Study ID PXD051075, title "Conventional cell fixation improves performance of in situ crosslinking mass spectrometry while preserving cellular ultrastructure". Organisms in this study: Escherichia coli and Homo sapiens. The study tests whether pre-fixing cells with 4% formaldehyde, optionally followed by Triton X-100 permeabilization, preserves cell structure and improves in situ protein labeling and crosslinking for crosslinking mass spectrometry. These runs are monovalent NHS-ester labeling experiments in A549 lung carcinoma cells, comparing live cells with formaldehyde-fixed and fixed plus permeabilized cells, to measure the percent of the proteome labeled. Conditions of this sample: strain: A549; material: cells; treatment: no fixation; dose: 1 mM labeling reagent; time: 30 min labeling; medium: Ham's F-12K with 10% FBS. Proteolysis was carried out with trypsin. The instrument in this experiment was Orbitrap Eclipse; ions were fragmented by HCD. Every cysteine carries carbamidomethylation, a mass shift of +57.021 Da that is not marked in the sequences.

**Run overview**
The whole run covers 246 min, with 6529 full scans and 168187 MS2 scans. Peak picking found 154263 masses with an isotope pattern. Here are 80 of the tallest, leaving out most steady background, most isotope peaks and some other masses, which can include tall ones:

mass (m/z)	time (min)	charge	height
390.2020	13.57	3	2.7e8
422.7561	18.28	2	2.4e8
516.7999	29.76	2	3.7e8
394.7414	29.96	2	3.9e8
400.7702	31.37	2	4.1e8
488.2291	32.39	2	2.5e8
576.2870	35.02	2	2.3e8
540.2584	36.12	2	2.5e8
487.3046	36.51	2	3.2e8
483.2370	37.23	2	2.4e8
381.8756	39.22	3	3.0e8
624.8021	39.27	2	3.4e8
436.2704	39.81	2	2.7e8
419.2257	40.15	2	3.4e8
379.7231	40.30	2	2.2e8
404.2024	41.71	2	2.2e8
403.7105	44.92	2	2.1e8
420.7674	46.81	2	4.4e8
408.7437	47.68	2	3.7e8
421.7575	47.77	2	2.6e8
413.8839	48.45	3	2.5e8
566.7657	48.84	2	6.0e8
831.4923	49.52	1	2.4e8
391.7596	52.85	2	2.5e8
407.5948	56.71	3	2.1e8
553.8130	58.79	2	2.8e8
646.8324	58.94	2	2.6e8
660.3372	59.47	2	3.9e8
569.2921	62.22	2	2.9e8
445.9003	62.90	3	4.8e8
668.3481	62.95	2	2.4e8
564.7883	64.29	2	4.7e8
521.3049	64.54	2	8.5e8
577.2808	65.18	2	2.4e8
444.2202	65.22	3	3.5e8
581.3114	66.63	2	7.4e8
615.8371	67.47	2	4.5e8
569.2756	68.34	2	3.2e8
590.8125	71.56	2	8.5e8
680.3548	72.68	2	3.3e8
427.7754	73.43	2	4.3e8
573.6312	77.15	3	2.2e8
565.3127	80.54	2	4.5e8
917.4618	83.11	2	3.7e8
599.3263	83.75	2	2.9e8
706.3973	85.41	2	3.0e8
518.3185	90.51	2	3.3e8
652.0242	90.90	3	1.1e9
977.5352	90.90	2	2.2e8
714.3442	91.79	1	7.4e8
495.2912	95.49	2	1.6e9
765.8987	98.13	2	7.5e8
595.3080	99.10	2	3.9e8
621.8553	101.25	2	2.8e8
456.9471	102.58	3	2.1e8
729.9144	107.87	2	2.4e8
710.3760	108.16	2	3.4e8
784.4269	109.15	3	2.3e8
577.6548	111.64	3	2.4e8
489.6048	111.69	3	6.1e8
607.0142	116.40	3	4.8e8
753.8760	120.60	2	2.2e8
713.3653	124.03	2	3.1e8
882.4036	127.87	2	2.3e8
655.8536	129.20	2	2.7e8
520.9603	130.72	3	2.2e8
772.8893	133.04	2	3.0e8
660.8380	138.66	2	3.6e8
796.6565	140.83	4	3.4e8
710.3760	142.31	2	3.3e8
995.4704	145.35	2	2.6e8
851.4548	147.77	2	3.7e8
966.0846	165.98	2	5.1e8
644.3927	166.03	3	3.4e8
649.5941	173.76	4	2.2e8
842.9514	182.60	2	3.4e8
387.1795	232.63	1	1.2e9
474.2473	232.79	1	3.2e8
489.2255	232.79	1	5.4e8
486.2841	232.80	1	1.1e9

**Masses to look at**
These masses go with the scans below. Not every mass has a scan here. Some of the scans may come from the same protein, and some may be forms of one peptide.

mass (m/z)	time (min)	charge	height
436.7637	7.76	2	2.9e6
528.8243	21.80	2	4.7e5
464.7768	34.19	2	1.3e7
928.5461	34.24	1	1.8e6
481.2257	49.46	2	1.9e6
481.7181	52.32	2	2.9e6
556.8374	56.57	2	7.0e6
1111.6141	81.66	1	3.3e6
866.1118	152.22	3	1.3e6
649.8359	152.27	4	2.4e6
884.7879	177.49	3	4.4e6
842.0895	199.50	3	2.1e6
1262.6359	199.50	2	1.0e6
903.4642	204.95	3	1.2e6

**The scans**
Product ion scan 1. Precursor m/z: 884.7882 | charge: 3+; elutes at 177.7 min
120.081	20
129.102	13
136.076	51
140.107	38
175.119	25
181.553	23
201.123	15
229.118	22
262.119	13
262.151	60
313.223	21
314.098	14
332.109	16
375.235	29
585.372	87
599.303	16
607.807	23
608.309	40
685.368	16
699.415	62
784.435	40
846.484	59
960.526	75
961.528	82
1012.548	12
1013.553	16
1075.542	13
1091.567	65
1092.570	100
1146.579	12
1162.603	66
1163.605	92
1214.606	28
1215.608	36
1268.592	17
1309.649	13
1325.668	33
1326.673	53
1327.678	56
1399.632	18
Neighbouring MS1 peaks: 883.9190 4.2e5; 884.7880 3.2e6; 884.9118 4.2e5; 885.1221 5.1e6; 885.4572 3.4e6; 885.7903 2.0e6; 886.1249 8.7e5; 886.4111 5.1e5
Top hit: KK[Propionyl]GWEVVESDLYAMNFNPIISR [0.85]; alternatively K[Propionyl]KGWEVVESDLYAMNFNPIISR [0.05]
From: NAD(P)H dehydrogenase [quinone] 1 (NQO1, P15559)
What each peak is for the first candidate:
- 175.119: y1
- 262.151: y2
- 375.235: y3
- 585.372: y5
- 699.415: y6
- 846.484: y7
- 960.526: y8
- 1091.567: y9
- 1162.603: y10
- 1325.668: y11
- 313.223: b2
- 685.368: b5
- 784.435: b6
- 1012.548: b8
- 1214.606: b10
- 607.807: b10^2
- 1327.678: b11
- 1326.673: prec^2
- 201.123: internal IS
- 229.118: internal EV
- 262.119: internal NF
- 314.098: internal ESD-H2O
- 332.109: internal ESD
- 120.081: Imm-F
- 136.076: Imm-Y
- 961.528: y8 M+1
- 1163.605: y10 M+1
- 1215.608: b10 M+1

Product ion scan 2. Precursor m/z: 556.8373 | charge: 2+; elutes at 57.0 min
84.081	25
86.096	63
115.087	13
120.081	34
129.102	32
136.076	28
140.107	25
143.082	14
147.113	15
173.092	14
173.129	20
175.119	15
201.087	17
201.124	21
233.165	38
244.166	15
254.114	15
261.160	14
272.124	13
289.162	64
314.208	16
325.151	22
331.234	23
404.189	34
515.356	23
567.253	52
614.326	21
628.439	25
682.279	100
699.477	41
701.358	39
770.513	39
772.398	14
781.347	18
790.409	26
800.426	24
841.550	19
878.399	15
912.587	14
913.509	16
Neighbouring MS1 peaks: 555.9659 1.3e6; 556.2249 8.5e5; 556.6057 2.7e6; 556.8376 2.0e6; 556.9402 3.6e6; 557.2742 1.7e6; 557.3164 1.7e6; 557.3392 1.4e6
Top hit: EAAAAALK[Propionyl]K[Propionyl]K [0.90]
From: NAD(P)H dehydrogenase [quinone] 1 (NQO1, P15559) (or a close relative)
What each peak is:
- 147.113: y1
- 331.234: y2
- 515.356: y3
- 628.439: y4
- 699.477: y5
- 770.513: y6
- 841.550: y7
- 912.587: y8
- 201.087: b2
- 272.124: b3
- 129.102: y1-H2O
- 314.208: y2-NH3
- 254.114: b3-H2O
- 325.151: b4-H2O
- 173.092: a2
- 84.081: Imm-K-NH3
- 86.096: Imm-L/I

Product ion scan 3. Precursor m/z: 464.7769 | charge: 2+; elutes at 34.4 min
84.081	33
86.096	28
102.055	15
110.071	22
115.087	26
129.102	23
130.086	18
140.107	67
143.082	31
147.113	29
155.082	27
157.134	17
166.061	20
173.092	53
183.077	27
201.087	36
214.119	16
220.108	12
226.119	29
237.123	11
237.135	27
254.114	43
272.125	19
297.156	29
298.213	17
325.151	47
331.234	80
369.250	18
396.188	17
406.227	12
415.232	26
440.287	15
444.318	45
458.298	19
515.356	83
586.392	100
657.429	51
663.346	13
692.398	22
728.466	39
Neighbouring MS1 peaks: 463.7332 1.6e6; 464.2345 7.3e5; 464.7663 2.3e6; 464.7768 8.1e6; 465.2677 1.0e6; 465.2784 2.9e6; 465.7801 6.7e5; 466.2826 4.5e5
Relative to scan 2, the neutral mass is about 184.12 Da lighter. Shared peaks include that scan's b2, b3, y1 and y2. Shifted by that mass: that scan's y4 to 444.318 (y3 here), y5 to 515.356 (y4 here), y6 to 586.392 (y5 here), y7 to 657.429 (y6 here), y8 to 728.466 (y7 here).
Top hit: EAAAAALK[Propionyl]K [0.90]
From: NAD(P)H dehydrogenase [quinone] 1 (NQO1, P15559) (or a close relative)
What each peak is:
- 147.113: y1
- 331.234: y2
- 444.318: y3
- 515.356: y4
- 586.392: y5
- 657.429: y6
- 728.466: y7
- 201.087: b2
- 272.125: b3
- 129.102: y1-H2O
- 130.086: y1-NH3
- 183.077: b2-H2O
- 254.114: b3-H2O
- 325.151: b4-H2O
- 396.188: b5-H2O
- 102.055: a1
- 173.092: a2
- 115.087: internal AA-CO
- 143.082: internal AA
- 214.119: internal AAA
- 298.213: internal LK[Propionyl]
- 369.250: internal ALK[Propionyl]
- 440.287: internal AALK[Propionyl]
- 84.081: Imm-K-NH3
- 86.096: Imm-L/I

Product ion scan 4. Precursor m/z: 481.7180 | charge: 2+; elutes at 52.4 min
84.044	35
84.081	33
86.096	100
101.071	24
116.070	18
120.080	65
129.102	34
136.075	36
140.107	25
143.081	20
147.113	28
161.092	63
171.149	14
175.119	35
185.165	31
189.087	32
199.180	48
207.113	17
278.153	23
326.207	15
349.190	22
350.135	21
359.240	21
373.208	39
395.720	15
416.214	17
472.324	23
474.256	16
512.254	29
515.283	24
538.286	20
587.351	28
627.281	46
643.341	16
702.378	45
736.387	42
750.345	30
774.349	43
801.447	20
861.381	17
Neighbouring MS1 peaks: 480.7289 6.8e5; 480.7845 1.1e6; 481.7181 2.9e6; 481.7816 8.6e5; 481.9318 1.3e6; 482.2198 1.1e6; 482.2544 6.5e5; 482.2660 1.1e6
Top hit: TSFN[Deamidated]YAMK [0.99]
From: NAD(P)H dehydrogenase [quinone] 1 (NQO1, P15559)
What each peak is:
- 147.113: y1
- 278.153: y2
- 349.190: y3
- 512.254: y4
- 627.281: y5
- 774.349: y6
- 861.381: y7
- 189.087: b2
- 129.102: y1-H2O
- 161.092: a2
- 350.135: internal SFN[Deamidated]
- 84.081: Imm-K-NH3
- 120.080: Imm-F
- 136.075: Imm-Y

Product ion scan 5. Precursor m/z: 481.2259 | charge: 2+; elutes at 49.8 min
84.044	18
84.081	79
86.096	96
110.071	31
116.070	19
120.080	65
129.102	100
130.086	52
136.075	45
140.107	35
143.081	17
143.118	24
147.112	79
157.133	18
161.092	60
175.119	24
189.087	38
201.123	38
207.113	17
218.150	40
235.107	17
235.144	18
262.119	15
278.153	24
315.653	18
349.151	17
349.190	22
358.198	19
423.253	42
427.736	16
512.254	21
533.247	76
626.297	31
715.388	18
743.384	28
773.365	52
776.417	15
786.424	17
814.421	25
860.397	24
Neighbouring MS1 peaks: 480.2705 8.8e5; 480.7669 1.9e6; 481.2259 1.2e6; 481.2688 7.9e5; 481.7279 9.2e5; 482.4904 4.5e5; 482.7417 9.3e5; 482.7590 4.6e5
Relative to scan 4, the neutral mass is about 0.98 Da lighter. Recurring here: that scan's b2, y1, y2, y3 and y4. Moved by the same mass: that scan's y5 to 626.297, y6 to 773.365, y7 to 860.397.
Top hit: TSFNYAMK [0.99]
From: NAD(P)H dehydrogenase [quinone] 1 (NQO1, P15559)
What each peak is:
- 147.112: y1
- 278.153: y2
- 349.190: y3
- 512.254: y4
- 626.297: y5
- 773.365: y6
- 860.397: y7
- 189.087: b2
- 129.102: y1-H2O
- 130.086: y1-NH3
- 161.092: a2
- 349.151: internal SFN
- 84.081: Imm-K-NH3
- 120.080: Imm-F
- 136.075: Imm-Y

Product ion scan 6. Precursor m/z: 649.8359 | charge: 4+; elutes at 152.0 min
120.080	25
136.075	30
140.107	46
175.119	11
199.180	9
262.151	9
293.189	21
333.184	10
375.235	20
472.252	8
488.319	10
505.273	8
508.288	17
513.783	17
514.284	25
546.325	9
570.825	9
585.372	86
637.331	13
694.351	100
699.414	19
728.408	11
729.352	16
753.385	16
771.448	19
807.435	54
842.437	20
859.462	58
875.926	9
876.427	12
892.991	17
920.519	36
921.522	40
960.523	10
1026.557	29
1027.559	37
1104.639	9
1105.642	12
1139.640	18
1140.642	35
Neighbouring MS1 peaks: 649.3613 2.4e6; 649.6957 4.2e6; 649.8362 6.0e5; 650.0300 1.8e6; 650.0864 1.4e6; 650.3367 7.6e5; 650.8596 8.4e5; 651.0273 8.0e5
Relative to scan 1, this peptide measures about 56.03 Da lighter. Shared peaks include that scan's y1, y2, y3, y5, y6 and y8. Shifted by that mass: that scan's b6 to 728.408.
Top hit: KKGWEVVESDLYAMNFNPIISR [0.90]
From: NAD(P)H dehydrogenase [quinone] 1 (NQO1, P15559)
What each peak is:
- 175.119: y1
- 262.151: y2
- 375.235: y3
- 488.319: y4
- 585.372: y5
- 293.189: y5^2
- 699.414: y6
- 960.523: y8
- 728.408: b6
- 753.385: b13^2
- 875.926: b15^2
- 472.252: y8-NH3^2
- 876.427: y15-H2O^2
- 120.080: Imm-F
- 136.075: Imm-Y

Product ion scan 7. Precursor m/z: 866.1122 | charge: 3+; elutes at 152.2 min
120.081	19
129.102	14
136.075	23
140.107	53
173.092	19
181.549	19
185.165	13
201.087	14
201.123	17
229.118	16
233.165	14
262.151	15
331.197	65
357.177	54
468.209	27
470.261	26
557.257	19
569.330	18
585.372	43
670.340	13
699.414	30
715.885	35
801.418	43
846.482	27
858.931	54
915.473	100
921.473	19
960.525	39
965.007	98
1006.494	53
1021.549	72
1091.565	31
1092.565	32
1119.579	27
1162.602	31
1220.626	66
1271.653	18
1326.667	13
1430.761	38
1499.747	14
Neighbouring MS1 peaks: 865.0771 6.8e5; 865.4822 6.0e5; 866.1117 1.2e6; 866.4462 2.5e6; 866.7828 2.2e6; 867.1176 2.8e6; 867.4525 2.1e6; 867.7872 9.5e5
The same neutral mass as scan 6, at another charge and at about the same time. Shared peaks include scan 6's y2, y5, y6 and y8.
Top hit: KKGWEVVESDLYAMNFNPIISR [0.90]
From: NAD(P)H dehydrogenase [quinone] 1 (NQO1, P15559)
What each peak is:
- 262.151: y2
- 585.372: y5
- 699.414: y6
- 846.482: y7
- 960.525: y8
- 1091.565: y9
- 1162.602: y10
- 129.102: b2^2
- 1271.653: b11
- 120.081: Imm-F
- 136.075: Imm-Y
- 1092.565: y9 M+1

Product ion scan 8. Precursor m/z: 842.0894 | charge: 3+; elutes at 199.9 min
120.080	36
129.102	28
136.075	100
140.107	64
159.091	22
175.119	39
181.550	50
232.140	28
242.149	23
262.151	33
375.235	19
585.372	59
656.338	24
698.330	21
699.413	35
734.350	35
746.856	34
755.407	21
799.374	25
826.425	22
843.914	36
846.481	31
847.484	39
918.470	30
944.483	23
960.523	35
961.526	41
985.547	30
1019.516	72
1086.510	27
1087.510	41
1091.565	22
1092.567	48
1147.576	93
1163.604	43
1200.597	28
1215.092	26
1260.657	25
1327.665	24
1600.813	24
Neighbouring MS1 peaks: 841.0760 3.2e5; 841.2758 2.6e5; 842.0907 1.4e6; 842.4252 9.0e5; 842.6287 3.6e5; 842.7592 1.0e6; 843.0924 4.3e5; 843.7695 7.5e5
Compared with scan 1, the neutral mass is about 128.10 Da lighter. Shared peaks include that scan's y1, y2, y3, y5, y6, y7, y8 and y9. Moved by the same mass: that scan's b6 to 656.338 (b5 here), b10 to 1086.510 (b9 here).
Top hit: K[Propionyl]GWEVVESDLYAMNFNPIISR [0.70]; alternatively [Propionyl]-KGWEVVESDLYAMNFNPIISR [0.15]
From: NAD(P)H dehydrogenase [quinone] 1 (NQO1, P15559)
What each peak is for the first candidate:
- 175.119: y1
- 262.151: y2
- 375.235: y3
- 585.372: y5
- 699.413: y6
- 846.481: y7
- 960.523: y8
- 1091.565: y9
- 242.149: b2
- 656.338: b5
- 755.407: b6
- 1086.510: b9
- 120.080: Imm-F
- 136.075: Imm-Y
- 159.091: Imm-W
- 961.526: y8 M+1

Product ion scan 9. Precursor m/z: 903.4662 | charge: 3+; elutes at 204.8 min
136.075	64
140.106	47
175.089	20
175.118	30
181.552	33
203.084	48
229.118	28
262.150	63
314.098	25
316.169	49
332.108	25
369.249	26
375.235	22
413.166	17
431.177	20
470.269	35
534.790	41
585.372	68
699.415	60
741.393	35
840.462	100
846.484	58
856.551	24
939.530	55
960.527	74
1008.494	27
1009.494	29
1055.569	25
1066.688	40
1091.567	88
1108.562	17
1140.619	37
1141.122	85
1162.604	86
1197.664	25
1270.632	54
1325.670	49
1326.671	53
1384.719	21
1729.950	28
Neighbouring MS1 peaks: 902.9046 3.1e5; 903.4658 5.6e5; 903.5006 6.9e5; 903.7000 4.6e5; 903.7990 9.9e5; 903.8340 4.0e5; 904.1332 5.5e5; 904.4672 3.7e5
Relative to scan 1, the neutral mass is about 56.03 Da heavier. Recurring here: that scan's y3, y5, y6, y7, y8, y9, y10 and y11. Moved by the same mass: that scan's b2 to 369.249, b5 to 741.393, b6 to 840.462, b10 to 1270.632.
Top hit: [Propionyl]-KK[Propionyl]GWEVVESDLYAMNFNPIISR [0.60]; alternatively K[Propionyl]K[Propionyl]GWEVVESDLYAMNFNPIISR [0.30]
From: NAD(P)H dehydrogenase [quinone] 1 (NQO1, P15559)
What each peak is for the first candidate:
- 175.118: y1
- 262.150: y2
- 375.235: y3
- 585.372: y5
- 699.415: y6
- 846.484: y7
- 960.527: y8
- 1091.567: y9
- 1162.604: y10
- 1325.670: y11
- 369.249: b2
- 741.393: b5
- 840.462: b6
- 939.530: b7
- 470.269: b7^2
- 534.790: b8^2
- 1270.632: b10
- 175.089: internal AM-CO
- 203.084: internal AM
- 229.118: internal EV
- 314.098: internal ESD-H2O
- 332.108: internal ESD
- 431.177: internal VESD
- 136.075: Imm-Y
- 1326.671: y11 M+1

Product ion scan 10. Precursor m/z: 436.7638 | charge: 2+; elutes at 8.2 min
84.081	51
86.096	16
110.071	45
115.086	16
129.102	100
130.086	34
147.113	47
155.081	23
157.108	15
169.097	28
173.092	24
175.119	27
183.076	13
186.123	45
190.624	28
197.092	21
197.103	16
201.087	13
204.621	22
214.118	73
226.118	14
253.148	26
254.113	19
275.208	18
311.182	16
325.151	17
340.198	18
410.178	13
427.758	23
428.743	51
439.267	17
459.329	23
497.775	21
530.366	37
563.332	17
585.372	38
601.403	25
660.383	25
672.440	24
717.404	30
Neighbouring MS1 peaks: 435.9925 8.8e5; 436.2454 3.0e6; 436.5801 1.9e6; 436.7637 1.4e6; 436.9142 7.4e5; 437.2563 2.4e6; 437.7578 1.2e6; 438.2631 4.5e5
Compared with scan 3, this peptide measures about 56.03 Da lighter. Shared peaks include scan 3's b2 and y1. Shifted by that mass: scan 3's y2 to 275.208, y4 to 459.329, y5 to 530.366, y6 to 601.403, y7 to 672.440.
Top hit: EAAAAALKK [0.99]
From: NAD(P)H dehydrogenase [quinone] 1 (NQO1, P15559) (or a close relative)
What each peak is:
- 147.113: y1
- 275.208: y2
- 459.329: y4
- 530.366: y5
- 601.403: y6
- 672.440: y7
- 201.087: b2
- 129.102: y1-H2O
- 130.086: y1-NH3
- 183.076: b2-H2O
- 254.113: b3-H2O
- 325.151: b4-H2O
- 173.092: a2
- 427.758: prec-H2O^2
- 214.118: internal AAA
- 84.081: Imm-K-NH3
- 86.096: Imm-L/I
Looks chimeric with: RGPPPPPR, 2+, precursor 437.26. Ions: y1 175.119, b3 311.182, y5 563.332, y6 660.383, y7 717.404

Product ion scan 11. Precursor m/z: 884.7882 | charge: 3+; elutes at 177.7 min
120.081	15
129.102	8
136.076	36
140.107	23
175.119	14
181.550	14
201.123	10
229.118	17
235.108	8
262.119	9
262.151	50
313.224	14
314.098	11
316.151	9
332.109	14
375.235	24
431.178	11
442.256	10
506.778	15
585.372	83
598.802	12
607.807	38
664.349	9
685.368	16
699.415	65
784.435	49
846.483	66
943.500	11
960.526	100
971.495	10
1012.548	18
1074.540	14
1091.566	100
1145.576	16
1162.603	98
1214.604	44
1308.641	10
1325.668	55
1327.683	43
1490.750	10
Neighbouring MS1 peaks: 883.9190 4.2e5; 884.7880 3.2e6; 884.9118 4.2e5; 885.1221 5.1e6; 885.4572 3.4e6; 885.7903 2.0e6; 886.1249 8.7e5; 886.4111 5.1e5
Same precursor as scan 1 and at about the same time. Recurring here: scan 1's y3, y5, y6, y7, y8, y9, y10 and y11.
Top hit: KK[Propionyl]GWEVVESDLYAMNFNPIISR [0.85]
From: NAD(P)H dehydrogenase [quinone] 1 (NQO1, P15559)
What each peak is:
- 175.119: y1
- 262.151: y2
- 375.235: y3
- 585.372: y5
- 699.415: y6
- 846.483: y7
- 960.526: y8
- 1091.566: y9
- 1162.603: y10
- 1325.668: y11
- 313.224: b2
- 685.368: b5
- 784.435: b6
- 442.256: b7^2
- 1012.548: b8
- 506.778: b8^2
- 1214.604: b10
- 607.807: b10^2
- 1327.683: b11
- 664.349: b11^2
- 1490.750: b12
- 943.500: y8-NH3
- 1074.540: y9-NH3
- 1145.576: y10-NH3
- 1308.641: y11-NH3
- 598.802: b10-H2O^2
- 201.123: internal IS
- 229.118: internal EV
- 235.108: internal YA
- 262.119: internal NF
- 314.098: internal ESD-H2O
- 316.151: internal VES
- 332.109: internal ESD
- 431.178: internal VESD
- 120.081: Imm-F
- 136.076: Imm-Y

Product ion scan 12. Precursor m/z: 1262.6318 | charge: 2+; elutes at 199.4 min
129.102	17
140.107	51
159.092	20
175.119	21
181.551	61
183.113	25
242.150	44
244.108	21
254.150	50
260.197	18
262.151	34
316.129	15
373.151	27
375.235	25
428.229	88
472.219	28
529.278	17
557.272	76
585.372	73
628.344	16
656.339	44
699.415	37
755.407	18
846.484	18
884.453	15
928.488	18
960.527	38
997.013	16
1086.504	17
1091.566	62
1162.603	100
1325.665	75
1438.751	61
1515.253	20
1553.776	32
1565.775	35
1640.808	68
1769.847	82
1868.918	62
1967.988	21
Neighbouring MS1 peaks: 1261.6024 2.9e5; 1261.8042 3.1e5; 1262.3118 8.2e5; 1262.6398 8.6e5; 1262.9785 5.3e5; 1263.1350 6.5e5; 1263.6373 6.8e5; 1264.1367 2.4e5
Relative to scan 1, this peptide measures about 128.09 Da lighter. Shared peaks include scan 1's y3, y5, y6, y7, y8, y9, y10 and y11. Shifted by that mass: that scan's b5 to 557.272 (b4 here), b6 to 656.339 (b5 here), b8 to 884.453 (b7 here), b10 to 1086.504 (b9 here).
Top hit: K[Propionyl]GWEVVESDLYAMNFNPIISR [0.55]; alternatively [Propionyl]-KGWEVVESDLYAMNFNPIISR [0.30]
From: NAD(P)H dehydrogenase [quinone] 1 (NQO1, P15559)
What each peak is for the first candidate:
- 175.119: y1
- 262.151: y2
- 375.235: y3
- 585.372: y5
- 699.415: y6
- 846.484: y7
- 960.527: y8
- 1091.566: y9
- 1162.603: y10
- 1325.665: y11
- 1438.751: y12
- 1553.776: y13
- 1640.808: y14
- 1769.847: y15
- 1868.918: y16
- 1967.988: y17
- 242.150: b2
- 428.229: b3
- 557.272: b4
- 656.339: b5
- 755.407: b6
- 884.453: b7
- 1086.504: b9
- 529.278: a4
- 628.344: a5
- 244.108: internal GW
- 316.129: internal WE
- 373.151: internal GWE
- 472.219: internal GWEV
- 159.092: Imm-W

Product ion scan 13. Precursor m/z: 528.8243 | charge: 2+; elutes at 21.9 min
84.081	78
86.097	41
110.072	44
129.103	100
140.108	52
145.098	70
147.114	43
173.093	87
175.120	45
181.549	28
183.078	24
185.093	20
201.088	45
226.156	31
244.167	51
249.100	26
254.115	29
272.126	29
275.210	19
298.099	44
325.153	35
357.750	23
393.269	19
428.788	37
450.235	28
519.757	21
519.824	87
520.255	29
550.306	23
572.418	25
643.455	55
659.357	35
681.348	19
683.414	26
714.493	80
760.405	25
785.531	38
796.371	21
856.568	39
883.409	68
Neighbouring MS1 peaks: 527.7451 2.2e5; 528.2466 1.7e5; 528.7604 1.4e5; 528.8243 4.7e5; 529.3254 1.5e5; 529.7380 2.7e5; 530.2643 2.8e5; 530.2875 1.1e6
Relative to scan 2, this peptide measures about 56.03 Da lighter. The peaks in common include that scan's b2, b3 and y1. Shifted by that mass: scan 2's y2 to 275.210, y4 to 572.418, y5 to 643.455, y6 to 714.493, y7 to 785.531.
Top hit: EAAAAALK[Propionyl]KK [0.85]
From: NAD(P)H dehydrogenase [quinone] 1 (NQO1, P15559) (or a close relative)
What each peak is:
- 147.114: y1
- 275.210: y2
- 572.418: y4
- 643.455: y5
- 714.493: y6
- 357.750: y6^2
- 785.531: y7
- 393.269: y7^2
- 856.568: y8
- 428.788: y8^2
- 201.088: b2
- 272.126: b3
- 129.103: y1-H2O
- 183.078: b2-H2O
- 254.115: b3-H2O
- 325.153: b4-H2O
- 173.093: a2
- 519.824: prec-H2O^2
- 84.081: Imm-K-NH3
- 86.097: Imm-L/I

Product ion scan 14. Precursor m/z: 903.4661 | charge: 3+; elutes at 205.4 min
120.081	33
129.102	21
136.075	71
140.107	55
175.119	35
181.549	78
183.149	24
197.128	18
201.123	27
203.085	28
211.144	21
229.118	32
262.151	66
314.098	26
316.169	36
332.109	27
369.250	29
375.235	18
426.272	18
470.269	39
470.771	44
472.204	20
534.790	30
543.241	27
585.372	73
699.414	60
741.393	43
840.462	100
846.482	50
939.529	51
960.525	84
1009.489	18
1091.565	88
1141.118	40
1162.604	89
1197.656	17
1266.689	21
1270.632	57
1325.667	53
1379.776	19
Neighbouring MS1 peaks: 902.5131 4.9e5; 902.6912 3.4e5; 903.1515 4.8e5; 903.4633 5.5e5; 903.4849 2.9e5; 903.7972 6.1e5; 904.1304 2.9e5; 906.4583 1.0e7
Against scan 1, this peptide measures about 56.03 Da heavier. The peaks in common include that scan's y3, y5, y6, y7, y8, y9, y10 and y11. Moved by the same mass: that scan's b2 to 369.250, b5 to 741.393, b6 to 840.462, b10 to 1270.632.
Top hit: [Propionyl]-KK[Propionyl]GWEVVESDLYAMNFNPIISR [0.60]; alternatively K[Propionyl]K[Propionyl]GWEVVESDLYAMNFNPIISR [0.25]
From: NAD(P)H dehydrogenase [quinone] 1 (NQO1, P15559)
What each peak is for the first candidate:
- 175.119: y1
- 262.151: y2
- 375.235: y3
- 585.372: y5
- 699.414: y6
- 846.482: y7
- 960.525: y8
- 1091.565: y9
- 1162.604: y10
- 1325.667: y11
- 369.250: b2
- 426.272: b3
- 741.393: b5
- 840.462: b6
- 939.529: b7
- 470.269: b7^2
- 534.790: b8^2
- 1270.632: b10
- 183.149: internal PI-CO
- 201.123: internal IS
- 203.085: internal AM
- 211.144: internal PI
- 229.118: internal EV
- 314.098: internal ESD-H2O
- 332.109: internal ESD
- 120.081: Imm-F
- 136.075: Imm-Y
- 470.771: b7^2 M+1

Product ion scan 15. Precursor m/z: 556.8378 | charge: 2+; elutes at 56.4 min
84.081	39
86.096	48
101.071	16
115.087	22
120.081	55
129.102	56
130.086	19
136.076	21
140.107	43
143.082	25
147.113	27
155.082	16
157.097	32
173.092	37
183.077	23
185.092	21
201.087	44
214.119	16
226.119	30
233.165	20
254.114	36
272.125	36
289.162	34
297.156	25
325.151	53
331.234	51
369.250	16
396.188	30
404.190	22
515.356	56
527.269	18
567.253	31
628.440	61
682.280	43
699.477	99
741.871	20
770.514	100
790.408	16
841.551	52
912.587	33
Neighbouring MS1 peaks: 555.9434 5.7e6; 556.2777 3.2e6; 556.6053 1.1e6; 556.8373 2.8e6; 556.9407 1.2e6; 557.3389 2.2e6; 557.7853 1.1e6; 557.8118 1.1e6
The same precursor as scan 2. The peaks in common include that scan's y1, y2, y3, y4, y5, y6, y7 and y8.
Top hit: EAAAAALK[Propionyl]K[Propionyl]K [0.90]
From: NAD(P)H dehydrogenase [quinone] 1 (NQO1, P15559) (or a close relative)
What each peak is:
- 147.113: y1
- 331.234: y2
- 515.356: y3
- 628.440: y4
- 699.477: y5
- 770.514: y6
- 841.551: y7
- 912.587: y8
- 201.087: b2
- 272.125: b3
- 129.102: y1-H2O
- 130.086: y1-NH3
- 183.077: b2-H2O
- 254.114: b3-H2O
- 325.151: b4-H2O
- 396.188: b5-H2O
- 173.092: a2
- 115.087: internal AA-CO
- 143.082: internal AA
- 214.119: internal AAA
- 369.250: internal K[Propionyl]K[Propionyl]
- 84.081: Imm-K-NH3
- 86.096: Imm-L/I

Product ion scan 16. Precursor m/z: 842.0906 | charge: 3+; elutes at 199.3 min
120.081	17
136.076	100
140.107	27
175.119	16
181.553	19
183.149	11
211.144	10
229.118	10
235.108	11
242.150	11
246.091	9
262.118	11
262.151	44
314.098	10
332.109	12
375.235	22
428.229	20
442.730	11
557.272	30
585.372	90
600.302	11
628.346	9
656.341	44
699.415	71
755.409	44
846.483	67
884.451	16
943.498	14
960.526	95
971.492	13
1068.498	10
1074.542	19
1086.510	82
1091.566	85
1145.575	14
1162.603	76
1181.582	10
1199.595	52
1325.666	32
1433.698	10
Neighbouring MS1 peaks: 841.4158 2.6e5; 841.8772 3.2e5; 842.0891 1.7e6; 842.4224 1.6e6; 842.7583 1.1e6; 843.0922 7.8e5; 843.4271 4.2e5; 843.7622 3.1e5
Against scan 1, the neutral mass is about 128.09 Da lighter. The peaks in common include scan 1's y3, y5, y6, y7, y8, y9, y10 and y11. Shifted by that mass: that scan's b5 to 557.272 (b4 here), b6 to 656.341 (b5 here), b8 to 884.451 (b7 here), b10 to 1086.510 (b9 here), b11 to 1199.595 (b10 here).
Top hit: [Propionyl]-KGWEVVESDLYAMNFNPIISR [0.85]
From: NAD(P)H dehydrogenase [quinone] 1 (NQO1, P15559)
What each peak is:
- 175.119: y1
- 262.151: y2
- 375.235: y3
- 585.372: y5
- 699.415: y6
- 846.483: y7
- 960.526: y8
- 1091.566: y9
- 1162.603: y10
- 1325.666: y11
- 242.150: b2
- 428.229: b3
- 557.272: b4
- 656.341: b5
- 755.409: b6
- 884.451: b7
- 442.730: b7^2
- 971.492: b8
- 1086.510: b9
- 1199.595: b10
- 600.302: b10^2
- 1433.698: b12
- 943.498: y8-NH3
- 1074.542: y9-NH3
- 1145.575: y10-NH3
- 1068.498: b9-H2O
- 1181.582: b10-H2O
- 628.346: a5
- 183.149: internal PI-CO
- 211.144: internal PI
- 229.118: internal EV
- 235.108: internal YA
- 246.091: internal MN
- 262.118: internal NF
- 314.098: internal ESD-H2O
- 332.109: internal ESD
- 120.081: Imm-F
- 136.076: Imm-Y

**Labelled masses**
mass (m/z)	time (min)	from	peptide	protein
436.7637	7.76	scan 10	EAAAAALKK	NQO1 (or a close relative)
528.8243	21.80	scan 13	EAAAAALK[Propionyl]KK	NQO1 (or a close relative)
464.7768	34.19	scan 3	EAAAAALK[Propionyl]K	NQO1 (or a close relative)
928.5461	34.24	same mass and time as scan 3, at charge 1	EAAAAALK[Propionyl]K	NQO1 (or a close relative)
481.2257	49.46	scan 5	TSFNYAMK	NQO1
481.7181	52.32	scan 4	TSFN[Deamidated]YAMK	NQO1
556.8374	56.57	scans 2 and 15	EAAAAALK[Propionyl]K[Propionyl]K	NQO1 (or a close relative)
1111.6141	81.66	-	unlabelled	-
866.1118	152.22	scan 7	KKGWEVVESDLYAMNFNPIISR	NQO1
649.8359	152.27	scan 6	KKGWEVVESDLYAMNFNPIISR	NQO1
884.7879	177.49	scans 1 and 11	KK[Propionyl]GWEVVESDLYAMNFNPIISR	NQO1
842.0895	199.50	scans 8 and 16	[Propionyl]-KGWEVVESDLYAMNFNPIISR	NQO1
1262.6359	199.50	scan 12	K[Propionyl]GWEVVESDLYAMNFNPIISR (site uncertain)	NQO1
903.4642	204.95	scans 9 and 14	[Propionyl]-KK[Propionyl]GWEVVESDLYAMNFNPIISR (site uncertain)	NQO1

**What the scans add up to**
- Scans 1, 2, 3, 4, 5, 6, 7, 8, 9, 10, 11, 12, 13, 14, 15 and 16: 5 peptides of NAD(P)H dehydrogenase [quinone] 1 (NQO1, P15559). These scans cover residues 16-53 of its 274 residues. 2 of the peptides could also come from a close relative.